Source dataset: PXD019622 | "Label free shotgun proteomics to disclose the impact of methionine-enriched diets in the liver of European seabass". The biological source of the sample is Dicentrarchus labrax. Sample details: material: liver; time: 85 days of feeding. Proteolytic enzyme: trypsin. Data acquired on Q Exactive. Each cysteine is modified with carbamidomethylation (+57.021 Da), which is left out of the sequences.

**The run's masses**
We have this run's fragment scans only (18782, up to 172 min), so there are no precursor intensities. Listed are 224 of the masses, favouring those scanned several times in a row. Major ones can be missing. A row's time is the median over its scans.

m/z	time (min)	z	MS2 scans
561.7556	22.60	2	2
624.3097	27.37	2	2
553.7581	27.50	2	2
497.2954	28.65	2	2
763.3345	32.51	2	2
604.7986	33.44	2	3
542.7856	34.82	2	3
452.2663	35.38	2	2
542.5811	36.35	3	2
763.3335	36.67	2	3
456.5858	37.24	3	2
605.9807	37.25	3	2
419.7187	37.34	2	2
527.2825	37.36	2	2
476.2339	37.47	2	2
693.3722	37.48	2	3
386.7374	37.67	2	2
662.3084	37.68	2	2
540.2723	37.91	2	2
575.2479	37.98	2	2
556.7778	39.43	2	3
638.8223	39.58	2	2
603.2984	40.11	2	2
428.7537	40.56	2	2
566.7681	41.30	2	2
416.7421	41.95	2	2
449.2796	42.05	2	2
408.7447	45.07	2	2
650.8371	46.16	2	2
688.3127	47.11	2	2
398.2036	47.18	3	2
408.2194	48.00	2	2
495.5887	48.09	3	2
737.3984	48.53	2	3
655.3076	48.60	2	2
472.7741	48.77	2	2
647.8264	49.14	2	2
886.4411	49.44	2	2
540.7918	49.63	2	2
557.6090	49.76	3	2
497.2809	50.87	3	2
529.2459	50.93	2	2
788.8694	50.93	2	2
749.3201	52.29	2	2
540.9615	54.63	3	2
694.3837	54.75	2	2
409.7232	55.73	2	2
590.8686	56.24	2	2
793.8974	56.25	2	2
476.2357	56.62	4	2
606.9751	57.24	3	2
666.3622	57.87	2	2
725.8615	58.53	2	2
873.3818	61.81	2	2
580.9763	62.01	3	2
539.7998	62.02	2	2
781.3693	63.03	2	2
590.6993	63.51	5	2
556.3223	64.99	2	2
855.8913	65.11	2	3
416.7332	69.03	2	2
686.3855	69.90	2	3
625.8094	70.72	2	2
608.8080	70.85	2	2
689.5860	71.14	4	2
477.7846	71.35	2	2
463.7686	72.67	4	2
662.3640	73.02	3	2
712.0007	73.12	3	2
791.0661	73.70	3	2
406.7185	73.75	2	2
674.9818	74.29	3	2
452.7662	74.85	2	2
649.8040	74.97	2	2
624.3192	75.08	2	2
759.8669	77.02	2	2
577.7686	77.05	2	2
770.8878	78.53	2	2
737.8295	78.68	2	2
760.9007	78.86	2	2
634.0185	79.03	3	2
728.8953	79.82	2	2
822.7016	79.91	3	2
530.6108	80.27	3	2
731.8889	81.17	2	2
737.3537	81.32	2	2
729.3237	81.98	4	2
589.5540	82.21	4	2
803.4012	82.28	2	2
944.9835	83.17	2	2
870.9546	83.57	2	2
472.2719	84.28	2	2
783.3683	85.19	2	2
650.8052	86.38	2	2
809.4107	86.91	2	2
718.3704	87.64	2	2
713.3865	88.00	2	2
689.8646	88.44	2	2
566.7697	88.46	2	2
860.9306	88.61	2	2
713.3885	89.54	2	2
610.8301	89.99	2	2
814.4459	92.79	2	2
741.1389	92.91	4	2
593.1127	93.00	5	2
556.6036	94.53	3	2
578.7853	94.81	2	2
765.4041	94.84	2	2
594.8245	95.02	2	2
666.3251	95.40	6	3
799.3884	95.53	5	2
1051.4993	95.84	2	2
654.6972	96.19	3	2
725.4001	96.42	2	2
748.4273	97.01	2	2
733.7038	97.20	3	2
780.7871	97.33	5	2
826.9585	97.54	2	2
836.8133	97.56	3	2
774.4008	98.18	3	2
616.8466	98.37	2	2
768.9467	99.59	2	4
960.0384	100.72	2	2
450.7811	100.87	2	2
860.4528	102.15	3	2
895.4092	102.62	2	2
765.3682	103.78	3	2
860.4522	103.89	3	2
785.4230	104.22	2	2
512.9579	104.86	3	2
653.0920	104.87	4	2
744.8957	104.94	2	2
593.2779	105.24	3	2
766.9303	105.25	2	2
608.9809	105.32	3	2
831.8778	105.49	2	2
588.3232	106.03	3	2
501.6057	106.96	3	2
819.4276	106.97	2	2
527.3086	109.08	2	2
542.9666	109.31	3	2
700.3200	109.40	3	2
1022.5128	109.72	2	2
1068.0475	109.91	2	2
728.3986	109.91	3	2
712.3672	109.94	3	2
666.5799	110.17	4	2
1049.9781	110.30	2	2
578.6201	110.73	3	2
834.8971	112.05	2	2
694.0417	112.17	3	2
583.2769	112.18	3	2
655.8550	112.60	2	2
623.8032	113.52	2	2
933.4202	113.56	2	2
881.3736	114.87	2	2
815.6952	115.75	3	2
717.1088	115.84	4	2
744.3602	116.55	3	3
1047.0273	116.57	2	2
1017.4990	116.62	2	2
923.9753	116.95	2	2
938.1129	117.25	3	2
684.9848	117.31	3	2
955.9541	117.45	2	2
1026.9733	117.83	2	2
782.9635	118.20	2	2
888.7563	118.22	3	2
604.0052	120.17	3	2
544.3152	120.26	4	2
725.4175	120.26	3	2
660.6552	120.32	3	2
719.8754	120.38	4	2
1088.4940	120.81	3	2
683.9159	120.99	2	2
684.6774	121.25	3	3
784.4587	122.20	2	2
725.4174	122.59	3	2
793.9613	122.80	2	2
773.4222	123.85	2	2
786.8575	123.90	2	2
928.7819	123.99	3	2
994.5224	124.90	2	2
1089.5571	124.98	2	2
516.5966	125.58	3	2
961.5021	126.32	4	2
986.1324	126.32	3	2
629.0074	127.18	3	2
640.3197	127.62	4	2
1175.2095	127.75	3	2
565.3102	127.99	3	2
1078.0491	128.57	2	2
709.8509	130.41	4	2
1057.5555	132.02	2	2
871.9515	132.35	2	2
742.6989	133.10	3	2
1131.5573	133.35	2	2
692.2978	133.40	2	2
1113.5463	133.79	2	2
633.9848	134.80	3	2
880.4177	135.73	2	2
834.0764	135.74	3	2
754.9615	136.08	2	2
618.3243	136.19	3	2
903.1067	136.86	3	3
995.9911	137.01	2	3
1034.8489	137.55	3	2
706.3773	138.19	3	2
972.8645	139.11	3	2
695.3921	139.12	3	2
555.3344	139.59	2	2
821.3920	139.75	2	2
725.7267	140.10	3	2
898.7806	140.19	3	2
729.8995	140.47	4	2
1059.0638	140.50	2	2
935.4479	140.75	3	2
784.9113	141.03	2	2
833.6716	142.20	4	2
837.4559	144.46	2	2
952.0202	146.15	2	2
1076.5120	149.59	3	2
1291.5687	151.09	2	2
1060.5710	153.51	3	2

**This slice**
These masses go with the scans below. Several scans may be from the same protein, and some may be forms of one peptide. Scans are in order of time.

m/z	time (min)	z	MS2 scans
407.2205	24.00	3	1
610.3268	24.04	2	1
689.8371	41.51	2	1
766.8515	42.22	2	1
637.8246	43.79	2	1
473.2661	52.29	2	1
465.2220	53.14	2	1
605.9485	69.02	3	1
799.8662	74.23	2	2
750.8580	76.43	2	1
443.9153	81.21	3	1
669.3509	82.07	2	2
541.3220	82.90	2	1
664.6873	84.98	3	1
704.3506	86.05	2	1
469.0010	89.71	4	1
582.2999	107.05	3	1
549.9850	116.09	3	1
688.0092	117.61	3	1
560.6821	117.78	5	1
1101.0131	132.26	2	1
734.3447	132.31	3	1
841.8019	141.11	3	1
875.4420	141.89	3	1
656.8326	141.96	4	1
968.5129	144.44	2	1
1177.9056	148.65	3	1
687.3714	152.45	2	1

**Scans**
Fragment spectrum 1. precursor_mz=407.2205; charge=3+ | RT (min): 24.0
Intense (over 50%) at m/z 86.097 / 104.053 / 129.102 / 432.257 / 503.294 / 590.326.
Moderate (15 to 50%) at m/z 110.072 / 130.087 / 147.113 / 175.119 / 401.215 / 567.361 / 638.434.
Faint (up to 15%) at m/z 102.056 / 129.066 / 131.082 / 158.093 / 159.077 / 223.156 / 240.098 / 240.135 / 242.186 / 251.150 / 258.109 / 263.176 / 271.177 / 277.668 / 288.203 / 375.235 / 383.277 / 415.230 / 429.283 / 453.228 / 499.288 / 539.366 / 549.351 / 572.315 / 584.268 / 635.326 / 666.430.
Peptide matches:
1) LKEQMSAGSLR, confident, 98%
Source protein: Probable imidazolonepropionase (amdhd1, A0A8P4KDE5)
Annotation: y1+ +R (175.119), y2+ +L (288.203), y3+ +S (375.235), y4+ +G (432.257), y5+ +A (503.294), y6+ +S (590.326), b2+ +LK (242.186), b4+ +EQ (499.288), y1-NH3+ (158.093), y2-NH3+ (271.177), y4-NH3+ (415.230), y6-H2O+ (572.315), precursor-H2O+++ (401.215), int AG (129.066), int SA-CO (131.082), int SA (159.077), int EQ-H2O (240.098), int EQ (258.109), imm. L/I (86.097), imm. E (102.056), imm. M (104.053)

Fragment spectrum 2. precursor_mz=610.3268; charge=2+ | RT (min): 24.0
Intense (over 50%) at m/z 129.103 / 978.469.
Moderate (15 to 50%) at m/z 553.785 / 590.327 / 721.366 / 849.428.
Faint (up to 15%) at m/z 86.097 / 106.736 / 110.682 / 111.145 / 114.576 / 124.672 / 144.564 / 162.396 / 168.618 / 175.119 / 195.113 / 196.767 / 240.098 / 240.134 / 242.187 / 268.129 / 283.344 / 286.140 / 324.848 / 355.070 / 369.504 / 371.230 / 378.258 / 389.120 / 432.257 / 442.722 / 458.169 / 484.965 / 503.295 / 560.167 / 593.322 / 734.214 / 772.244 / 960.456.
The same neutral mass as scan 1, at another charge and at about the same time. Shared peaks include that scan's b2+, y1+, y4+, y5+ and y6+.
Peptide matches:
1) LKEQMSAGSLR, confident, 99%
Source protein: Probable imidazolonepropionase (amdhd1, A0A8P4KDE5)
Annotation: y1+ +R (175.119), y4+ +GSL (432.257), y5+ +A (503.295), y6+ +S (590.327), y7+ +M (721.366), y8+ +Q (849.428), y9+ +E (978.469), y10++ +K (553.785), b2+ +LK (242.187), b3+ +E (371.230), y9-H2O+ (960.456), imm. L/I (86.097)

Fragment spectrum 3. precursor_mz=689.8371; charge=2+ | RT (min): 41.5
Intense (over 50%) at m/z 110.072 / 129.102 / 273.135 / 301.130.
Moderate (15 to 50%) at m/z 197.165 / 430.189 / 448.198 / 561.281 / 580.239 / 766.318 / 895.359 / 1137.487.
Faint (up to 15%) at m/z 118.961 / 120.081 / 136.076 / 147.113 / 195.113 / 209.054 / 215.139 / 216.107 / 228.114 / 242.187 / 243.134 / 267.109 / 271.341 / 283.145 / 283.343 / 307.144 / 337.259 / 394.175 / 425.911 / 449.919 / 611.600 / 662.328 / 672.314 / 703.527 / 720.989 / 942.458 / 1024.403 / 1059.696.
Peptide matches:
1) KILEEWGESCK, confident, 99%
Source protein: Mesencephalic astrocyte-derived neurotrophic factor (manf, A0A8C4GTK4)
Annotation: y1+ +K (147.113), y2+ +C (307.144), y3+ +S (394.175), y5+ +GE (580.239), y6+ +W (766.318), y7+ +E (895.359), y8+ +E (1024.403), y9+ +L (1137.487), b2+ +KI (242.187), y1-H2O+ (129.102), b3-H2O+ (337.259)

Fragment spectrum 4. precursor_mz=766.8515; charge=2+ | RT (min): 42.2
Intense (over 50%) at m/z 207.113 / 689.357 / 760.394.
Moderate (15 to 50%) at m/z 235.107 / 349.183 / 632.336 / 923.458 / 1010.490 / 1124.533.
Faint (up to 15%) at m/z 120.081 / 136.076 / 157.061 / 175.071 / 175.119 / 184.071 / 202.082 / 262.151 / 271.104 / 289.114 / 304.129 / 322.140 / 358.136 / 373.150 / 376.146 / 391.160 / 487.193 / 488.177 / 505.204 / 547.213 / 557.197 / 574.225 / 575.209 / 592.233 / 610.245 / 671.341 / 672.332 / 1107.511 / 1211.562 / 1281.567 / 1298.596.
Peptide matches:
1) SFSSNSYAGPSVSSR, confident, 99%
Source protein: Keratin 5 (krt5, A0A8C4GPA9) (or a close relative)
Annotation: y1+ +R (175.119), y2+ +S (262.151), y3+ +S (349.183), y6+ +PSV (632.336), y7+ +G (689.357), y8+ +A (760.394), y9+ +Y (923.458), y10+ +S (1010.490), y11+ +N (1124.533), y12+ +S (1211.562), y13+ +S (1298.596), b2+ +SF (235.107), b3+ +S (322.140), b6+ +SNS (610.245), y7-H2O+ (671.341), y7-NH3+ (672.332), y11-NH3+ (1107.511), y13-NH3+ (1281.567), b3-H2O+ (304.129), b4-H2O+ (391.160), b5-H2O+ (505.204), b6-H2O+ (592.233), a2+ (207.113), int SS-H2O (157.061), int SS (175.071), int SN-H2O (184.071), int SN (202.082), int SSN-H2O (271.104), int SSN (289.114), int SSNS (376.146), imm. F (120.081), imm. Y (136.076)

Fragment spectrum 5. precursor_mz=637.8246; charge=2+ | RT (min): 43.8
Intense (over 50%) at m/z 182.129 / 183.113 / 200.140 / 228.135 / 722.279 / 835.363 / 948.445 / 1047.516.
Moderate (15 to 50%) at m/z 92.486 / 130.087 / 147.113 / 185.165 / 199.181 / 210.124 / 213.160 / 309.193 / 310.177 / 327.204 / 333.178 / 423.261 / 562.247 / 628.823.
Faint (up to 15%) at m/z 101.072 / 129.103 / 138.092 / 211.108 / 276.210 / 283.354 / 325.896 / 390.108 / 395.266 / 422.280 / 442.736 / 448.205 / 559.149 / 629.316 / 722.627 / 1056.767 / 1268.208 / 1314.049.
Peptide matches:
1) QVVLICNDGEK, confident, 99%
Source protein: Probable imidazolonepropionase (amdhd1, A0A8P4KDE5)
Annotation: y1+ +K (147.113), y3+ +GE (333.178), y4+ +D (448.205), y5+ +N (562.247), y6+ +C (722.279), y7+ +I (835.363), y8+ +L (948.445), y9+ +V (1047.516), b2+ +QV (228.135), b3+ +V (327.204), y1-H2O+ (129.103), y1-NH3+ (130.087), b2-H2O+ (210.124), b2-NH3+ (211.108), b3-H2O+ (309.193), b3-NH3+ (310.177), b4-H2O+ (422.280), b4-NH3+ (423.261), a1+ (101.072), a2+ (200.140), precursor-H2O++ (628.823), precursor-NH3++ (629.316), int VL-CO (185.165), int VL (213.160), int CND (390.108)

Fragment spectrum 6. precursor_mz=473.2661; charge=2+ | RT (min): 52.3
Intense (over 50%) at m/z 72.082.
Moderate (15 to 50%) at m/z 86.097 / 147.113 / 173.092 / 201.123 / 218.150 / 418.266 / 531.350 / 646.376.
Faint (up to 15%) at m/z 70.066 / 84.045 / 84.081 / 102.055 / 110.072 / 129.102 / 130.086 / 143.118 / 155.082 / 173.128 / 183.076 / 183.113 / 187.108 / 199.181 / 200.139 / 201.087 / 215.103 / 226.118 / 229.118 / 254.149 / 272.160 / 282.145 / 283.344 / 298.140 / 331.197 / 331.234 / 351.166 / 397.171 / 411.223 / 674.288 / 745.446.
Peptide matches:
1) EAVDISLAK, confident, 99%
Source protein: Annexin (anxa11a, A0A8C4GN54)
Annotation: y1+ +K (147.113), y2+ +A (218.150), y3+ +L (331.234), y4+ +S (418.266), y5+ +I (531.350), y6+ +D (646.376), y7+ +V (745.446), b2+ +EA (201.087), y1-H2O+ (129.102), y1-NH3+ (130.086), y2-H2O+ (200.139), y2-NH3+ (201.123), b2-H2O+ (183.076), b3-H2O+ (282.145), b4-H2O+ (397.171), a1+ (102.055), a2+ (173.092), a3+ (272.160), int VD-CO (187.108), int VD (215.103), int DI (229.118), imm. V (72.082), imm. E-H2O (84.045), imm. K-NH3 (84.081), imm. L/I (86.097)

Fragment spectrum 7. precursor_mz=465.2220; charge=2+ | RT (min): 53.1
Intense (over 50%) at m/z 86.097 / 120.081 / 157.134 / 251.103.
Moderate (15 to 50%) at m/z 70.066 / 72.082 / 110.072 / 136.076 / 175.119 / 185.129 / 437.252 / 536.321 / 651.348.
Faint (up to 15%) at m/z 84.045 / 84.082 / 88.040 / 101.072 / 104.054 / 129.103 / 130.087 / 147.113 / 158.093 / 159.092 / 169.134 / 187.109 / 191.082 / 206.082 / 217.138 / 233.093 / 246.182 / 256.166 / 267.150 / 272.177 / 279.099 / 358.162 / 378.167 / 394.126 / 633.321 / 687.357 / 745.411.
Peptide matches:
1) DYDVYVR, confident, 98%
Source protein: choline-phosphate cytidylyltransferase (pcyt1aa, A0A8C4EIM3)
Annotation: y1+ +R (175.119), y3+ +YV (437.252), y4+ +V (536.321), y5+ +D (651.348), b2+ +DY (279.099), b3+ +D (394.126), y1-NH3+ (158.093), a1+ (88.040), a2+ (251.103), int YDV (378.167), imm. V (72.082), imm. Y (136.076)

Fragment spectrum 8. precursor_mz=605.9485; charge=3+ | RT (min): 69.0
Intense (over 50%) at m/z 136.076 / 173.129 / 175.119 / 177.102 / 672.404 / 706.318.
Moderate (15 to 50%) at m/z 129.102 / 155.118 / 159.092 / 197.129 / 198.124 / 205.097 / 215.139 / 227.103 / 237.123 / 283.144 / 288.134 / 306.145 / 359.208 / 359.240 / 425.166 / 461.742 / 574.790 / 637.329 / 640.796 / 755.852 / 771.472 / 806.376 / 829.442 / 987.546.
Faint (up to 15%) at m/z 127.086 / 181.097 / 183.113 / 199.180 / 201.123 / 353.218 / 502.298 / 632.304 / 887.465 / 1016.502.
Peptide matches:
1) GFTVMNEDERYDAIR, confident, 99%
Source protein: choline-phosphate cytidylyltransferase (pcyt1aa, A0A8C4EIM3)
Annotation: y1+ +R (175.119), y3+ +AI (359.240), y5+ +YD (637.329), y7++ +ER (461.742), y10++ +NED (640.796), y11++ +M (706.318), y12++ +V (755.852), y13++ +T (806.376), b2+ +GF (205.097), b3+ +T (306.145), b3-H2O+ (288.134), a2+ (177.102), int TV-CO (173.129), int TV-H2O (183.113), int TV (201.123), imm. Y (136.076)

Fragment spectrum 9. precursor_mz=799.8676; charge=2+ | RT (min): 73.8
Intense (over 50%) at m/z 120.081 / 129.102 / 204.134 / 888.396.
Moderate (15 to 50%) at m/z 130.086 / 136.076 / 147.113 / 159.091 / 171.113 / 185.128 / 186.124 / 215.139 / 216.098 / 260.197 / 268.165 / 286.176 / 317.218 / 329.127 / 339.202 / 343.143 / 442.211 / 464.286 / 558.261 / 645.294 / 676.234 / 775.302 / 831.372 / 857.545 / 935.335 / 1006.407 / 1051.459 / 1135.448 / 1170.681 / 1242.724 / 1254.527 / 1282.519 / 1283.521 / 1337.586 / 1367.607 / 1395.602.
Peptide matches:
1) DRDCEVCVTFLGK, confident, 99%
Source protein: Mesencephalic astrocyte-derived neurotrophic factor (manf, A0A8C4GTK4)
Annotation: y1+ +K (147.113), y2+ +G (204.134), y3+ +L (317.218), y4+ +F (464.286), b5+ (676.234), b6+ +V (775.302), b7+ +C (935.335), b9+ +VT (1135.448), b10+ +F (1282.519), b11+ +L (1395.602), y1-H2O+ (129.102), y1-NH3+ (130.086), y2-H2O+ (186.124), a10+ (1254.527), a11+ (1367.607), imm. F (120.081), b10+ isotope (1283.521)

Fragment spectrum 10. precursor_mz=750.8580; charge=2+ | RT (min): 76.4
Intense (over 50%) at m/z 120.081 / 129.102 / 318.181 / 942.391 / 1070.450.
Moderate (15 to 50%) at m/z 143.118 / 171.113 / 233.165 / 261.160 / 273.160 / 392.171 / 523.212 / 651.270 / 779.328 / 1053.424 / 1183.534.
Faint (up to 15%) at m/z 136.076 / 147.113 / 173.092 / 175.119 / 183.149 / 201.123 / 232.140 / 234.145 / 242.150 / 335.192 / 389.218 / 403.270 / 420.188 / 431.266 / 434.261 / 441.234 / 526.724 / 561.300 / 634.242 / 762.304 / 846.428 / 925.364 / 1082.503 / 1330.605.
Peptide matches:
1) AVFLQYQQMCGR, confident, 99%
Source protein: Annexin (anxa11a, A0A8C4GN54)
Annotation: y1+ +R (175.119), y2+ +G (232.140), y3+ +C (392.171), y4+ +M (523.212), y5+ +Q (651.270), y6+ +Q (779.328), y7+ +Y (942.391), y8+ +Q (1070.450), y9+ +L (1183.534), y10+ +F (1330.605), b2+ +AV (171.113), b3+ +F (318.181), b4+ +L (431.266), y5-NH3+ (634.242), y6-NH3+ (762.304), y7-NH3+ (925.364), y8-NH3+ (1053.424), a2+ (143.118), a4+ (403.270), int FL-CO (233.165), int LQ (242.150), int FL (261.160), int FLQ (389.218), int QYQ (420.188), imm. F (120.081), imm. Y (136.076)

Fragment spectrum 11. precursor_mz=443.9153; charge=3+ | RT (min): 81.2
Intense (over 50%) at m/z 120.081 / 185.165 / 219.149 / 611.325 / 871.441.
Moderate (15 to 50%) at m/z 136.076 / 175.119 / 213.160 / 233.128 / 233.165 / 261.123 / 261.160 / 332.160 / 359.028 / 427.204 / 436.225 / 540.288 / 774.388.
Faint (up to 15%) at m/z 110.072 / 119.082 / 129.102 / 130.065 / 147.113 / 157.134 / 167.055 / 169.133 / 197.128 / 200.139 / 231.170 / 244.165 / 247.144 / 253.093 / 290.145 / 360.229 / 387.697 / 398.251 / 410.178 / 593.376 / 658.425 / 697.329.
Peptide matches:
1) VLFVPYALHDR, confident, 99%
Source protein: Alpha-aspartyl dipeptidase (si:dkey-69o16.5, A0A8C4EN86)
Annotation: y1+ +R (175.119), y2+ +D (290.145), y3+ +H (427.204), y4+ +L (540.288), y5+ +A (611.325), y6+ +Y (774.388), y6++ (387.697), y7+ +P (871.441), y7++ (436.225), b2+ +VL (213.160), b3+ +F (360.229), y3-NH3+ (410.178), a2+ (185.165), int VP-CO (169.133), int VP (197.128), int FV-CO (219.149), int PY-CO (233.128), int LF-CO (233.165), int FV (247.144), int HD (253.093), int PY (261.123), int LF (261.160), int PYA (332.160), int PYALHD (697.329), imm. H (110.072), imm. F (120.081), imm. Y (136.076)

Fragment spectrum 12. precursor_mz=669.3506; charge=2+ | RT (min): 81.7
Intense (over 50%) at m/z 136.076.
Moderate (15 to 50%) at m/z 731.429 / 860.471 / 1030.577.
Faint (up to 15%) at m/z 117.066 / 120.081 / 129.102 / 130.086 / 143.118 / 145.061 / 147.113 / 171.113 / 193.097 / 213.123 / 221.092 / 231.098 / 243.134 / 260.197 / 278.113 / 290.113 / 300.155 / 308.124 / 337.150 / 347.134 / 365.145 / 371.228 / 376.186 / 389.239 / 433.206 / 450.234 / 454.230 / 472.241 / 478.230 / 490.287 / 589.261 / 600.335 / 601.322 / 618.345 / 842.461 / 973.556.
Peptide matches:
1) SGYGLELQTELK, confident, 99%
Source protein: Probable imidazolonepropionase (amdhd1, A0A8P4KDE5)
Annotation: y1+ +K (147.113), y2+ +L (260.197), y3+ +E (389.239), y4+ +T (490.287), y5+ +Q (618.345), y6+ +L (731.429), y7+ +E (860.471), y8+ +L (973.556), y9+ +G (1030.577), b2+ +SG (145.061), b3+ +Y (308.124), b4+ +G (365.145), b5+ +L (478.230), y1-H2O+ (129.102), y1-NH3+ (130.086), y3-H2O+ (371.228), y5-H2O+ (600.335), y5-NH3+ (601.322), y7-H2O+ (842.461), b3-H2O+ (290.113), b4-H2O+ (347.134), b6-H2O+ (589.261), a2+ (117.066), a4+ (337.150), a5+ (450.234), int GL-CO (143.118), int GL (171.113), int GY-CO (193.097), int GY (221.092), int TE (231.098), int LE (243.134), int GYG (278.113), int GLE (300.155), int ELQT (472.241), imm. Y (136.076)

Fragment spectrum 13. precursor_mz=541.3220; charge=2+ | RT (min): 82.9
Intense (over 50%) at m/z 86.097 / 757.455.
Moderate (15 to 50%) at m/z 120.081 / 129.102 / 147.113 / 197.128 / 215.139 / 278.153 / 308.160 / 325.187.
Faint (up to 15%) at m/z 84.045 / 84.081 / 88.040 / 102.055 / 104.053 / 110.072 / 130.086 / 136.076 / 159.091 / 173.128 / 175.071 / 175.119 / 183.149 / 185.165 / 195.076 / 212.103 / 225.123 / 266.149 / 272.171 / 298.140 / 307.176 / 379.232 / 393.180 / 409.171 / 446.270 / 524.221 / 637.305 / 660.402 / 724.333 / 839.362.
Peptide matches:
1) NPLPTLTLGR, confident, 99%
Source protein: Serine protease HTRA2, mitochondrial (LOC127355090, A0A8C4H3S8)
Annotation: y1+ +R (175.119), y4+ +TLG (446.270), y6+ +TL (660.402), y7+ +P (757.455), y7++ (379.232), b2+ +NP (212.103), b3+ +L (325.187), b2-NH3+ (195.076), b3-H2O+ (307.176), b3-NH3+ (308.160), int TL-H2O (197.128), int TL (215.139), imm. L/I (86.097)

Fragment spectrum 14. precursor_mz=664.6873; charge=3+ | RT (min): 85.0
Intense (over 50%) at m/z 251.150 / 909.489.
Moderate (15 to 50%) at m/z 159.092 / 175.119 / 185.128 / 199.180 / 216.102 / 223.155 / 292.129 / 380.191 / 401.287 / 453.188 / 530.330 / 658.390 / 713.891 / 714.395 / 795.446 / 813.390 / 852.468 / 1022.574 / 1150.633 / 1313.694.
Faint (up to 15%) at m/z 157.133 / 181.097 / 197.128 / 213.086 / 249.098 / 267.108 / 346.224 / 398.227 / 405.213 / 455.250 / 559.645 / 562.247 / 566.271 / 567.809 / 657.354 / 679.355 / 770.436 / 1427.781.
Peptide matches:
1) WEHLIYQLGGHQELIR, confident, 99%
Source protein: Probable imidazolonepropionase (amdhd1, A0A8P4KDE5)
Annotation: y1+ +R (175.119), y3+ +LI (401.287), y4+ +E (530.330), y5+ +Q (658.390), y6+ +H (795.446), y6++ (398.227), y7+ +G (852.468), y8+ +G (909.489), y8++ (455.250), y9+ +L (1022.574), y10+ +Q (1150.633), y11+ +Y (1313.694), y11++ (657.354), y12++ +I (713.891), y13++ +L (770.436), y14+++ +H (559.645), b3+ +WEH (453.188), b4+ +L (566.271), b5+ +I (679.355), int HL-CO (223.155), int EH-H2O (249.098), int HL (251.150), int EH (267.108), int YQ (292.129), int EHL (380.191), int IYQ (405.213), imm. W (159.092), y12++ isotope (714.395)

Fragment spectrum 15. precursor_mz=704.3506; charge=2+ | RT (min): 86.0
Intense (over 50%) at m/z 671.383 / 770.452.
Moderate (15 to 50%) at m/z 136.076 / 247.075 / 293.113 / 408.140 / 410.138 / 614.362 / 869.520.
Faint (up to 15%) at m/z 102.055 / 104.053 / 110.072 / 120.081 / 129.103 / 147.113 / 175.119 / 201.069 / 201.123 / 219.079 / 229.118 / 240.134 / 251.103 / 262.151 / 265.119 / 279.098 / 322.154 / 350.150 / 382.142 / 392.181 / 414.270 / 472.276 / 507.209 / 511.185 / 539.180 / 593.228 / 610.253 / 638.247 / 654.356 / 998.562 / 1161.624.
Peptide matches:
1) MDYEVVGPAALSR, confident, 99%
Source protein: Hemoglobin, beta embryonic 1.3 (LOC127357134, A0A1L6V015) (or a close relative)
Annotation: y1+ +R (175.119), y2+ +S (262.151), y6+ (614.362), y7+ +G (671.383), y8+ +V (770.452), y9+ +V (869.520), y10+ +E (998.562), y11+ +Y (1161.624), b2+ +MD (247.075), b3+ +Y (410.138), b4+ +E (539.180), b5+ +V (638.247), y7-NH3+ (654.356), a2+ (219.079), a3+ (382.142), a4+ (511.185), a5+ (610.253), int LS (201.123), int EV (229.118), int PAA (240.134), int DY-CO (251.103), int YE-CO (265.119), int DY (279.098), int YE (293.113), int YEV (392.181), int DYE (408.140), int DYEV (507.209), imm. E (102.055), imm. M (104.053), imm. Y (136.076)

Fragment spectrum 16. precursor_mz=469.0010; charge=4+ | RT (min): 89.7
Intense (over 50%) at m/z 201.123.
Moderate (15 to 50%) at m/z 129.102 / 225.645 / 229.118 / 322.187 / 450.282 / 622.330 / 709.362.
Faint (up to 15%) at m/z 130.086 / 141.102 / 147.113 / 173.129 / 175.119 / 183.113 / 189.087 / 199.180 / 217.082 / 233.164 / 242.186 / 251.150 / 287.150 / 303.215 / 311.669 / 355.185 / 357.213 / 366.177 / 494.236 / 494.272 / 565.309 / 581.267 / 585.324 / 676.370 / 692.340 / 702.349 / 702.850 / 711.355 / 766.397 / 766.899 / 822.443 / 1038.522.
Peptide matches:
1) DLIKDLHSELSGDFRK, confident, 99%
Source protein: Annexin (anxa11a, A0A8C4GN54)
Annotation: y1+ +K (147.113), y2+ +R (303.215), y3+ +F (450.282), y3++ (225.645), y4+ +D (565.309), y5+ +G (622.330), y5++ (311.669), y6+ +S (709.362), y6++ (355.185), y7+ +L (822.443), y9+ +SE (1038.522), y12++ +DLH (702.349), y13++ +K (766.397), b2+ +DL (229.118), b5+ +IKD (585.324), y1-H2O+ (129.102), y1-NH3+ (130.086), y6-NH3+ (692.340), a2+ (201.123), int SE-CO (189.087), int SE (217.082), int IK (242.186), int LH (251.150), int IKD (357.213), int DLH (366.177), int KDLH (494.272), y12++ isotope (702.850), y13++ isotope (766.899)

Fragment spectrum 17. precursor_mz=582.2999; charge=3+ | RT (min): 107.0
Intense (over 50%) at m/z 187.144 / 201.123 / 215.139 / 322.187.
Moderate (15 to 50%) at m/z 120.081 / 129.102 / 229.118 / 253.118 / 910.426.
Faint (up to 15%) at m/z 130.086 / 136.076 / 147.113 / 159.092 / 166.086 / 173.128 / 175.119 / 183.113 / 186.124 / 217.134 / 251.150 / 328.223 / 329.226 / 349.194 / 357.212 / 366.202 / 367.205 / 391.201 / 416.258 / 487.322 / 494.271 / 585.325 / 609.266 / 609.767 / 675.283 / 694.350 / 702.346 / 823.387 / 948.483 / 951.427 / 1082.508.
Against scan 16, this peptide measures about 128.10 Da lighter. Shared peaks include scan 16's b2+ and b5+. Shifted by that mass, divided by the ion's charge: scan 16's y2+ to 175.119 (y1+ here), y3+ to 322.187 (y2+ here), y7+ to 694.350 (y6+ here), y9+ to 910.426 (y8+ here), y13++ to 702.346 (y12++ here).
Peptide matches:
1) DLIKDLHSELSGDFR, confident, 99%
Source protein: Annexin (anxa11a, A0A8C4GN54)
Annotation: y1+ +R (175.119), y2+ +F (322.187), y6+ (694.350), y7+ +E (823.387), y8+ +S (910.426), y12++ (702.346), b2+ +DL (229.118), b5+ +IKD (585.325), a2+ (201.123), int LH (251.150), int IKD (357.212), int KDLH (494.271), imm. F (120.081)

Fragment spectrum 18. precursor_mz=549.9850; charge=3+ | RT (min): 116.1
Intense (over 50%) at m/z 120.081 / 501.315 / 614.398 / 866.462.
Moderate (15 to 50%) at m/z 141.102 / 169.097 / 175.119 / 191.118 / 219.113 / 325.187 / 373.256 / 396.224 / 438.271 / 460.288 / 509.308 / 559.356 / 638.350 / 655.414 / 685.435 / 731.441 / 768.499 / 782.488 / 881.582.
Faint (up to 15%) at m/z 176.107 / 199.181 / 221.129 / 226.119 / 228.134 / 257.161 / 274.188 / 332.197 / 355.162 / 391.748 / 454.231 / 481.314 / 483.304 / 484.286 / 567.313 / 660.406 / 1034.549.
Peptide matches:
1) APLNLEIDPAIQVVR, confident, 99%
Source protein: Keratin 5 (krt5, A0A8C4GPA9) (or a close relative)
Annotation: y1+ +R (175.119), y2+ +V (274.188), y3+ +V (373.256), y4+ +Q (501.315), y5+ +I (614.398), y6+ +A (685.435), y7+ +P (782.488), y7++ (391.748), b2+ +AP (169.097), b4+ +LN (396.224), b5+ +L (509.308), b6+ +E (638.350), b8+ +ID (866.462), b10+ +PA (1034.549), y2-NH3+ (257.161), y4-H2O+ (483.304), y4-NH3+ (484.286), a2+ (141.102), a5+ (481.314), int LN (228.134), int PLN (325.187), int PLNL (438.271), int PLNLE (567.313)

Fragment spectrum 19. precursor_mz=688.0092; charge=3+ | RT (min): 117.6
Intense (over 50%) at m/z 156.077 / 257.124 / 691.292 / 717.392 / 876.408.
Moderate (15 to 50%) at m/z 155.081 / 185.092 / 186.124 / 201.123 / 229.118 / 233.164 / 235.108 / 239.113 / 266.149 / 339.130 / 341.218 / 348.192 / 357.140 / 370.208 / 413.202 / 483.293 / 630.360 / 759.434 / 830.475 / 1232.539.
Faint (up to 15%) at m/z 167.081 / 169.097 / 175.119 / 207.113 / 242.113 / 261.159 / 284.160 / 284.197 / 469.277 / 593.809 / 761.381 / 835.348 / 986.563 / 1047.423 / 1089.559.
Peptide matches:
1) GKPSVEYDPGSDLSFLLTH, confident, 99%
Source protein: Alpha-aspartyl dipeptidase (si:dkey-69o16.5, A0A8C4EN86)
Annotation: y1+ +H (156.077), y2+ +T (257.124), y4+ +LL (483.293), y5+ +F (630.360), y6+ +S (717.392), y7+ +L (830.475), y10+ +GSD (1089.559), y11++ +P (593.809), b2+ +GK (186.124), b4+ +PS (370.208), b5+ +V (469.277), b7+ +EY (761.381), b8+ +D (876.408), b12+ (1232.539), y2-H2O+ (239.113), b2-NH3+ (169.097), b3-NH3+ (266.149), int PG (155.081), int PS-H2O (167.081), int PS (185.092), int LS (201.123), int SF-CO (207.113), int VE (229.118), int FL-CO (233.164), int SF (235.108), int PGS (242.113), int FL (261.159), int PSV (284.160), int LSF (348.192), int DPGS (357.140), int PSVE (413.202), int PSVEYD (691.292)

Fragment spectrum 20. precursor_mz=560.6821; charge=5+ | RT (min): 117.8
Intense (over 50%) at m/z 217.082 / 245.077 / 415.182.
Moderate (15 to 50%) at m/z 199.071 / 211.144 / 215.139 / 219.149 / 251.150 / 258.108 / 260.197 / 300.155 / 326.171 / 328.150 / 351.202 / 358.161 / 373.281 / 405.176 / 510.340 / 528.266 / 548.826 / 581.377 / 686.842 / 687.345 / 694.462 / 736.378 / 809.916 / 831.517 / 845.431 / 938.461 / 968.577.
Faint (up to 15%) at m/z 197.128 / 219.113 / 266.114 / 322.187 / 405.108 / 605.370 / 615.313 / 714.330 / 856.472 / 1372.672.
Peptide matches:
1) DELGIEGPIDAAFVCEDHHIAHLIK, confident, 99%
Source protein: Hemopexin (Wap65, A1YTM9)
Annotation: y2+ +IK (260.197), y3+ +L (373.281), y4+ +H (510.340), y5+ +A (581.377), y6+ +I (694.462), y7+ +H (831.517), y8+ +H (968.577), y11+ +CED (1372.672), y11++ (686.842), y12++ +V (736.378), y13++ +F (809.916), y14++ +A (845.431), y16++ +DA (938.461), b2+ +DE (245.077), b3+ +L (358.161), b4+ +G (415.182), b5+ +I (528.266), b7+ +EG (714.330), a2+ (217.082), int PI (211.144), int AF (219.113), int HI (251.150), int DAA (258.108), int ELG (300.155), int HIA (322.187), int PID (326.171), int CED (405.108), int DAAF (405.176), int PIDAAF (615.313), y11++ isotope (687.345)

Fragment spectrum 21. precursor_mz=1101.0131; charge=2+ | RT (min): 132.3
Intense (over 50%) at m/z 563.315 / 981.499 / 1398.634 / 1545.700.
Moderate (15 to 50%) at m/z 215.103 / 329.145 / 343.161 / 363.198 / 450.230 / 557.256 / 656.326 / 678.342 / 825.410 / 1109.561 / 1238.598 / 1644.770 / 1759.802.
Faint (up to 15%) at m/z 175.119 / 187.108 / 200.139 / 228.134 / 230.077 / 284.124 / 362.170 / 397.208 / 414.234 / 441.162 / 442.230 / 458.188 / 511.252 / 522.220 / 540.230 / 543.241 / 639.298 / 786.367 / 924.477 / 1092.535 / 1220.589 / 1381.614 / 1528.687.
Peptide matches:
1) VDNIDVFCEQGVFDLSSTR, confident, 99%
Source protein: Probable imidazolonepropionase (amdhd1, A0A8P4KDE5)
Annotation: y1+ +R (175.119), y3+ +ST (363.198), y4+ +S (450.230), y5+ +L (563.315), y6+ +D (678.342), y7+ +F (825.410), y8+ +V (924.477), y9+ +G (981.499), y10+ +Q (1109.561), y11+ +E (1238.598), y12+ +C (1398.634), y13+ +F (1545.700), y14+ +V (1644.770), y15+ +D (1759.802), b2+ +VD (215.103), b3+ +N (329.145), b4+ +I (442.230), b5+ +D (557.256), b6+ +V (656.326), y10-NH3+ (1092.535), y11-H2O+ (1220.589), y12-NH3+ (1381.614), b5-NH3+ (540.230), b6-NH3+ (639.298), b7-NH3+ (786.367), a2+ (187.108), a4+ (414.234), int NI-CO (200.139), int NI (228.134), int DN (230.077), int DNI (343.161), int DVF (362.170), int DNID (458.188)

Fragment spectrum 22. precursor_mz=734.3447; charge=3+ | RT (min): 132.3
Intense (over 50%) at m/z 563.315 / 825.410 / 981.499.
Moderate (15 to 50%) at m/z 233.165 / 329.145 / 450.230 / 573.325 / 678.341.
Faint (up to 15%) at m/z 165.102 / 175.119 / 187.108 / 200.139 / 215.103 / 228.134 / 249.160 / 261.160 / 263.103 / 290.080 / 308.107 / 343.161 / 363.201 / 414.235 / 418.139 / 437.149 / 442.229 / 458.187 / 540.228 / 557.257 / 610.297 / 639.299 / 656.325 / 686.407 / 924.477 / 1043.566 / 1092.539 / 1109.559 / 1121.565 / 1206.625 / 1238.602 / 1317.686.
The same neutral mass as scan 21, in a different charge state and at about the same time. Shared peaks include that scan's y4+, y5+, y6+, y7+, y8+, y9+, y10+ and y11+.
Peptide matches:
1) VDNIDVFCEQGVFDLSSTR, confident, 99%
Source protein: Probable imidazolonepropionase (amdhd1, A0A8P4KDE5)
Annotation: y1+ +R (175.119), y3+ +ST (363.201), y4+ +S (450.230), y5+ +L (563.315), y6+ +D (678.341), y7+ +F (825.410), y8+ +V (924.477), y9+ +G (981.499), y10+ +Q (1109.559), y11+ +E (1238.602), b2+ +VD (215.103), b3+ +N (329.145), b4+ +I (442.229), b5+ +D (557.257), b6+ +V (656.325), y10-NH3+ (1092.539), b5-NH3+ (540.228), b6-NH3+ (639.299), a2+ (187.108), a4+ (414.235), int NI-CO (200.139), int NI (228.134), int FD (263.103), int CE (290.080), int FC (308.107), int DNI (343.161), int CEQ (418.139), int FCE (437.149), int DNID (458.187)

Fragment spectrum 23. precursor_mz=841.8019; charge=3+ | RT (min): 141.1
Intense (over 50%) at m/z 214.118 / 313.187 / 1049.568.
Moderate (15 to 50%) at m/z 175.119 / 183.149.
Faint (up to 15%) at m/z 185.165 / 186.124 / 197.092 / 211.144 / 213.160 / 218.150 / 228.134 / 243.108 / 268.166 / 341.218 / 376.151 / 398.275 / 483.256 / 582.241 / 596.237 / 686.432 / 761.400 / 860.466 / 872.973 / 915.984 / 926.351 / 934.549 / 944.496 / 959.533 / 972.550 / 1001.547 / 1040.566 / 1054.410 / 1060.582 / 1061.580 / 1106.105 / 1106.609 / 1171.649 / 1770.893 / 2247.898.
Peptide matches:
1) VNVLPLGSGAIAGTPFDIDRELLR, probable, 90%
Source protein: Argininosuccinate lyase (A0A8C4GDS4)
Annotation: y1+ +R (175.119), y5+ (686.432), y17++ (915.984), y18++ +G (944.496), y20++ +PL (1049.568), y21++ +L (1106.105), b2+ +VN (214.118), b3+ +V (313.187), y20-H2O++ (1040.566), b2-NH3+ (197.092), a2+ (186.124), int LP-CO (183.149), int VL-CO (185.165), int LP (211.144), int VL (213.160), int PLG (268.166), int PLGSGA (483.256), y21++ isotope (1106.609)

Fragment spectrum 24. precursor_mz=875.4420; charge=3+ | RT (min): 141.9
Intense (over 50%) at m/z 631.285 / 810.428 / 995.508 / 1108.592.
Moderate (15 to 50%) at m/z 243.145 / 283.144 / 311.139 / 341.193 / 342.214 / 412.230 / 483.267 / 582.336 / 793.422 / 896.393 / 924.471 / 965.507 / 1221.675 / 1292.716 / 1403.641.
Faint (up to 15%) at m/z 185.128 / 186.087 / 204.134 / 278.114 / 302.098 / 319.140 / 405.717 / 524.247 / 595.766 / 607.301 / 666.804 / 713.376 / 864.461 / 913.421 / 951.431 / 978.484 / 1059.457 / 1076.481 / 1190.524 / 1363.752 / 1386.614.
Peptide matches:
1) YFGNFGNLYNAAAIIANPMVAAHGK, confident, 99%
Source protein: Hemoglobin, beta embryonic 1.3 (LOC127357134, A0A1L6V015) (or a close relative)
Annotation: y2+ +GK (204.134), y3+ +H (341.193), y4+ +A (412.230), y5+ +A (483.267), y6+ +V (582.336), y7+ +M (713.376), y8+ +P (810.428), y8++ (405.717), y9+ +N (924.471), y10+ +A (995.508), y11+ +I (1108.592), y12+ +I (1221.675), y13+ +A (1292.716), y14+ +A (1363.752), b2+ +YF (311.139), b8+ (913.421), b9+ +Y (1076.481), b10+ +N (1190.524), b13+ +AAA (1403.641), y10-NH3+ (978.484), b8-NH3+ (896.393), b9-NH3+ (1059.457), b13-NH3+ (1386.614), a2+ (283.144), int AI (185.128), int NA (186.087), int YN (278.114), int FGN (319.140), int PMVAAH (607.301)

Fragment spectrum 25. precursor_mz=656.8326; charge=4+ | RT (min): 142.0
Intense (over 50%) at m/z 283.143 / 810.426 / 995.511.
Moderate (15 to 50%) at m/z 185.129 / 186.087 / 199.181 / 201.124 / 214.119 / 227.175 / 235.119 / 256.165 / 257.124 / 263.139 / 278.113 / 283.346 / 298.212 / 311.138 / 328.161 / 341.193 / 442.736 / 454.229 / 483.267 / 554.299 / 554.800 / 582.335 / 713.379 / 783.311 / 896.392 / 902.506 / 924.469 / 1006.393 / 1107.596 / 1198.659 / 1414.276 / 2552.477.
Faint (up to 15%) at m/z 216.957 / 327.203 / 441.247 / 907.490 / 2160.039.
The same neutral mass as scan 24, at another charge and at about the same time. The peaks in common include that scan's b2+, y3+, y5+, y6+, y7+, y8+, y9+ and y10+.
Peptide matches:
1) YFGNFGNLYNAAAIIANPMVAAHGK, probable, 90%
Source protein: Hemoglobin, beta embryonic 1.3 (LOC127357134, A0A1L6V015) (or a close relative)
Annotation: y3+ +HGK (341.193), y5+ +AA (483.267), y6+ +V (582.335), y7+ +M (713.379), y8+ +P (810.426), y9+ +N (924.469), y10+ +A (995.511), y11++ +I (554.800), b2+ +YF (311.138), y9-NH3++ (454.229), b7-NH3+ (783.311), b8-NH3+ (896.392), a2+ (283.143), int AI (185.129), int NA (186.087), int II-CO (199.181), int AAA (214.119), int II (227.175), int AAI (256.165), int NAA (257.124), int YN (278.113), int AII (298.212), int AAAI (327.203), int NAAA (328.161)

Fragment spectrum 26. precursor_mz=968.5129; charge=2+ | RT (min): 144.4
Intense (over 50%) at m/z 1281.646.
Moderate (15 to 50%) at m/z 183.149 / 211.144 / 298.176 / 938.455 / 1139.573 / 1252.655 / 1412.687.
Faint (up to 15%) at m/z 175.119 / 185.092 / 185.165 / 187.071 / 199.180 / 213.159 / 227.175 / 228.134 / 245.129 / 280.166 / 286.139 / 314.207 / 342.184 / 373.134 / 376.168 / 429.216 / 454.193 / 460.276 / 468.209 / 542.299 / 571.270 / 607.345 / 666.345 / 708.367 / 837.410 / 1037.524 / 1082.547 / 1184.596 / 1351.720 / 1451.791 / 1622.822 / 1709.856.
Peptide matches:
1) LLSPIMPFVTEELYQR, confident, 99%
Source protein: Valine--tRNA ligase (A0A8P4G0H1)
Annotation: y1+ +R (175.119), y5+ (708.367), y6+ +E (837.410), y7+ +T (938.455), y8+ +V (1037.524), y9+ +F (1184.596), y10+ +P (1281.646), y11+ +M (1412.687), y13+ +PI (1622.822), y14+ +S (1709.856), b2+ +LL (227.175), b3+ +S (314.207), a2+ (199.180), int PI-CO (183.149), int SP (185.092), int PI (211.144), int PF (245.129), int LSP-H2O (280.166), int LSP (298.176), int PIM (342.184), int MPF (376.168), int SPIM (429.216)

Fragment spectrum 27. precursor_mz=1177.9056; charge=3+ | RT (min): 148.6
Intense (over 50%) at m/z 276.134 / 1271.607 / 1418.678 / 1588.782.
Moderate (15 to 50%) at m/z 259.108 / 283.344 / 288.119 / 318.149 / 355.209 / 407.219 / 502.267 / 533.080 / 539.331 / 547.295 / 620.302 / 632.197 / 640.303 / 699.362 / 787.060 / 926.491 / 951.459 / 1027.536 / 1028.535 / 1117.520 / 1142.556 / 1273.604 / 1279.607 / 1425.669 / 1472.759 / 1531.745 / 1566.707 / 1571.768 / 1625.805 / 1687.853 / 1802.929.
Peptide matches: unknown

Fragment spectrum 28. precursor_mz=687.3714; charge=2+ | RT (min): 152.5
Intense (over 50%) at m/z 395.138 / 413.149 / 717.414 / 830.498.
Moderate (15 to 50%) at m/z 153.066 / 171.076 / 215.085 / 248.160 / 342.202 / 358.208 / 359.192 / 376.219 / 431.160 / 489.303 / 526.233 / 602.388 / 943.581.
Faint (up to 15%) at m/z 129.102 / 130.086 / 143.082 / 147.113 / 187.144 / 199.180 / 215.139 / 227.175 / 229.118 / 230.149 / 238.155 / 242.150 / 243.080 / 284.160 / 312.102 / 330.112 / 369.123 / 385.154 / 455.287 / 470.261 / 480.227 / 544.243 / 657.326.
Peptide matches:
1) DLISVQKDPETK isolated at M+1, unlikely, 30%
2) DLIKQTLNDWK, unlikely, 10%
Another sequence also explains some of the peaks.
Annotation, assuming the first: y1+ +K (147.113), y2+ +T (248.160), y6++ (359.192), b2+ +DL (229.118), b3+ +I (342.202), y1-H2O+ (129.102), y1-NH3+ (130.086), y2-H2O+ (230.149)

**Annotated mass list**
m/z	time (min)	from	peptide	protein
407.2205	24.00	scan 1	LKEQMSAGSLR	amdhd1
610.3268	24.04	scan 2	LKEQMSAGSLR	amdhd1
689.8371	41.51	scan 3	KILEEWGESCK	manf
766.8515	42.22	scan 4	SFSSNSYAGPSVSSR	krt5 (or a close relative)
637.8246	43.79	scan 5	QVVLICNDGEK	amdhd1
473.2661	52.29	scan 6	EAVDISLAK	anxa11a
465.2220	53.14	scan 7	DYDVYVR	pcyt1aa
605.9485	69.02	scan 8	GFTVMNEDERYDAIR	pcyt1aa
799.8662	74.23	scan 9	DRDCEVCVTFLGK	manf
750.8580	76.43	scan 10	AVFLQYQQMCGR	anxa11a
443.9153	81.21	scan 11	VLFVPYALHDR	si:dkey-69o16.5
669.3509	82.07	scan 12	SGYGLELQTELK	amdhd1
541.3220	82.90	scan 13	NPLPTLTLGR	Serine protease HTRA2, mitochondrial (A0A8C4H3S8)
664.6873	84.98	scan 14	WEHLIYQLGGHQELIR	amdhd1
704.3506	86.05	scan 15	MDYEVVGPAALSR	Hemoglobin, beta embryonic 1.3 (A0A1L6V015) (or a close relative)
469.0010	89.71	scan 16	DLIKDLHSELSGDFRK	anxa11a
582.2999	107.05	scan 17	DLIKDLHSELSGDFR	anxa11a
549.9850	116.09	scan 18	APLNLEIDPAIQVVR	krt5 (or a close relative)
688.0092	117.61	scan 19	GKPSVEYDPGSDLSFLLTH	si:dkey-69o16.5
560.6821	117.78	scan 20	DELGIEGPIDAAFVCEDHHIAHLIK	Wap65
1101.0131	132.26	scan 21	VDNIDVFCEQGVFDLSSTR	amdhd1
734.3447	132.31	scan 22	VDNIDVFCEQGVFDLSSTR	amdhd1
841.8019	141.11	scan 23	VNVLPLGSGAIAGTPFDIDRELLR	Argininosuccinate lyase (A0A8C4GDS4)
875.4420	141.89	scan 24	YFGNFGNLYNAAAIIANPMVAAHGK	Hemoglobin, beta embryonic 1.3 (A0A1L6V015) (or a close relative)
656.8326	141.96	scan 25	YFGNFGNLYNAAAIIANPMVAAHGK	Hemoglobin, beta embryonic 1.3 (A0A1L6V015) (or a close relative)
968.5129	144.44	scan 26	LLSPIMPFVTEELYQR	Valine--tRNA ligase (A0A8P4G0H1)
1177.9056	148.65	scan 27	unknown	-
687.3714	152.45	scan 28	DLISVQKDPETK isolated at M+1 (only a guess)	-

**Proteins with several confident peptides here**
- Scans 1, 2, 5, 12, 14, 21 and 22: 5 peptides of Probable imidazolonepropionase (amdhd1, A0A8P4KDE5). These scans cover residues 14-24, 157-168, 215-244 and 399-414 of its 432 residues.
- Scans 3 and 9: 2 peptides of Mesencephalic astrocyte-derived neurotrophic factor (manf, A0A8C4GTK4). These scans cover residues 25-37 and 140-150 of its 180 residues.
- Scans 4 and 18: 2 peptides of Keratin 5 (krt5, A0A8C4GPA9). These scans cover residues 20-34 and 108-122 of its 469 residues.
- Scans 6, 10, 16 and 17: 4 peptides of Annexin (anxa11a, A0A8C4GN54). These scans cover residues 314-329, 415-423 and 458-469 of its 570 residues.
- Scans 7 and 8: 2 peptides of choline-phosphate cytidylyltransferase (pcyt1aa, A0A8C4EIM3). These scans cover residues 121-135 and 210-216 of its 377 residues.
- Scans 11 and 19: 2 peptides of Alpha-aspartyl dipeptidase (si:dkey-69o16.5, A0A8C4EN86). These scans cover residues 39-49 and 222-240 of its 240 residues.
- Scans 15, 24 and 25: 2 peptides of Hemoglobin, beta embryonic 1.3 (LOC127357134, A0A1L6V015). These scans cover residues 19-31 and 42-66 of its 147 residues.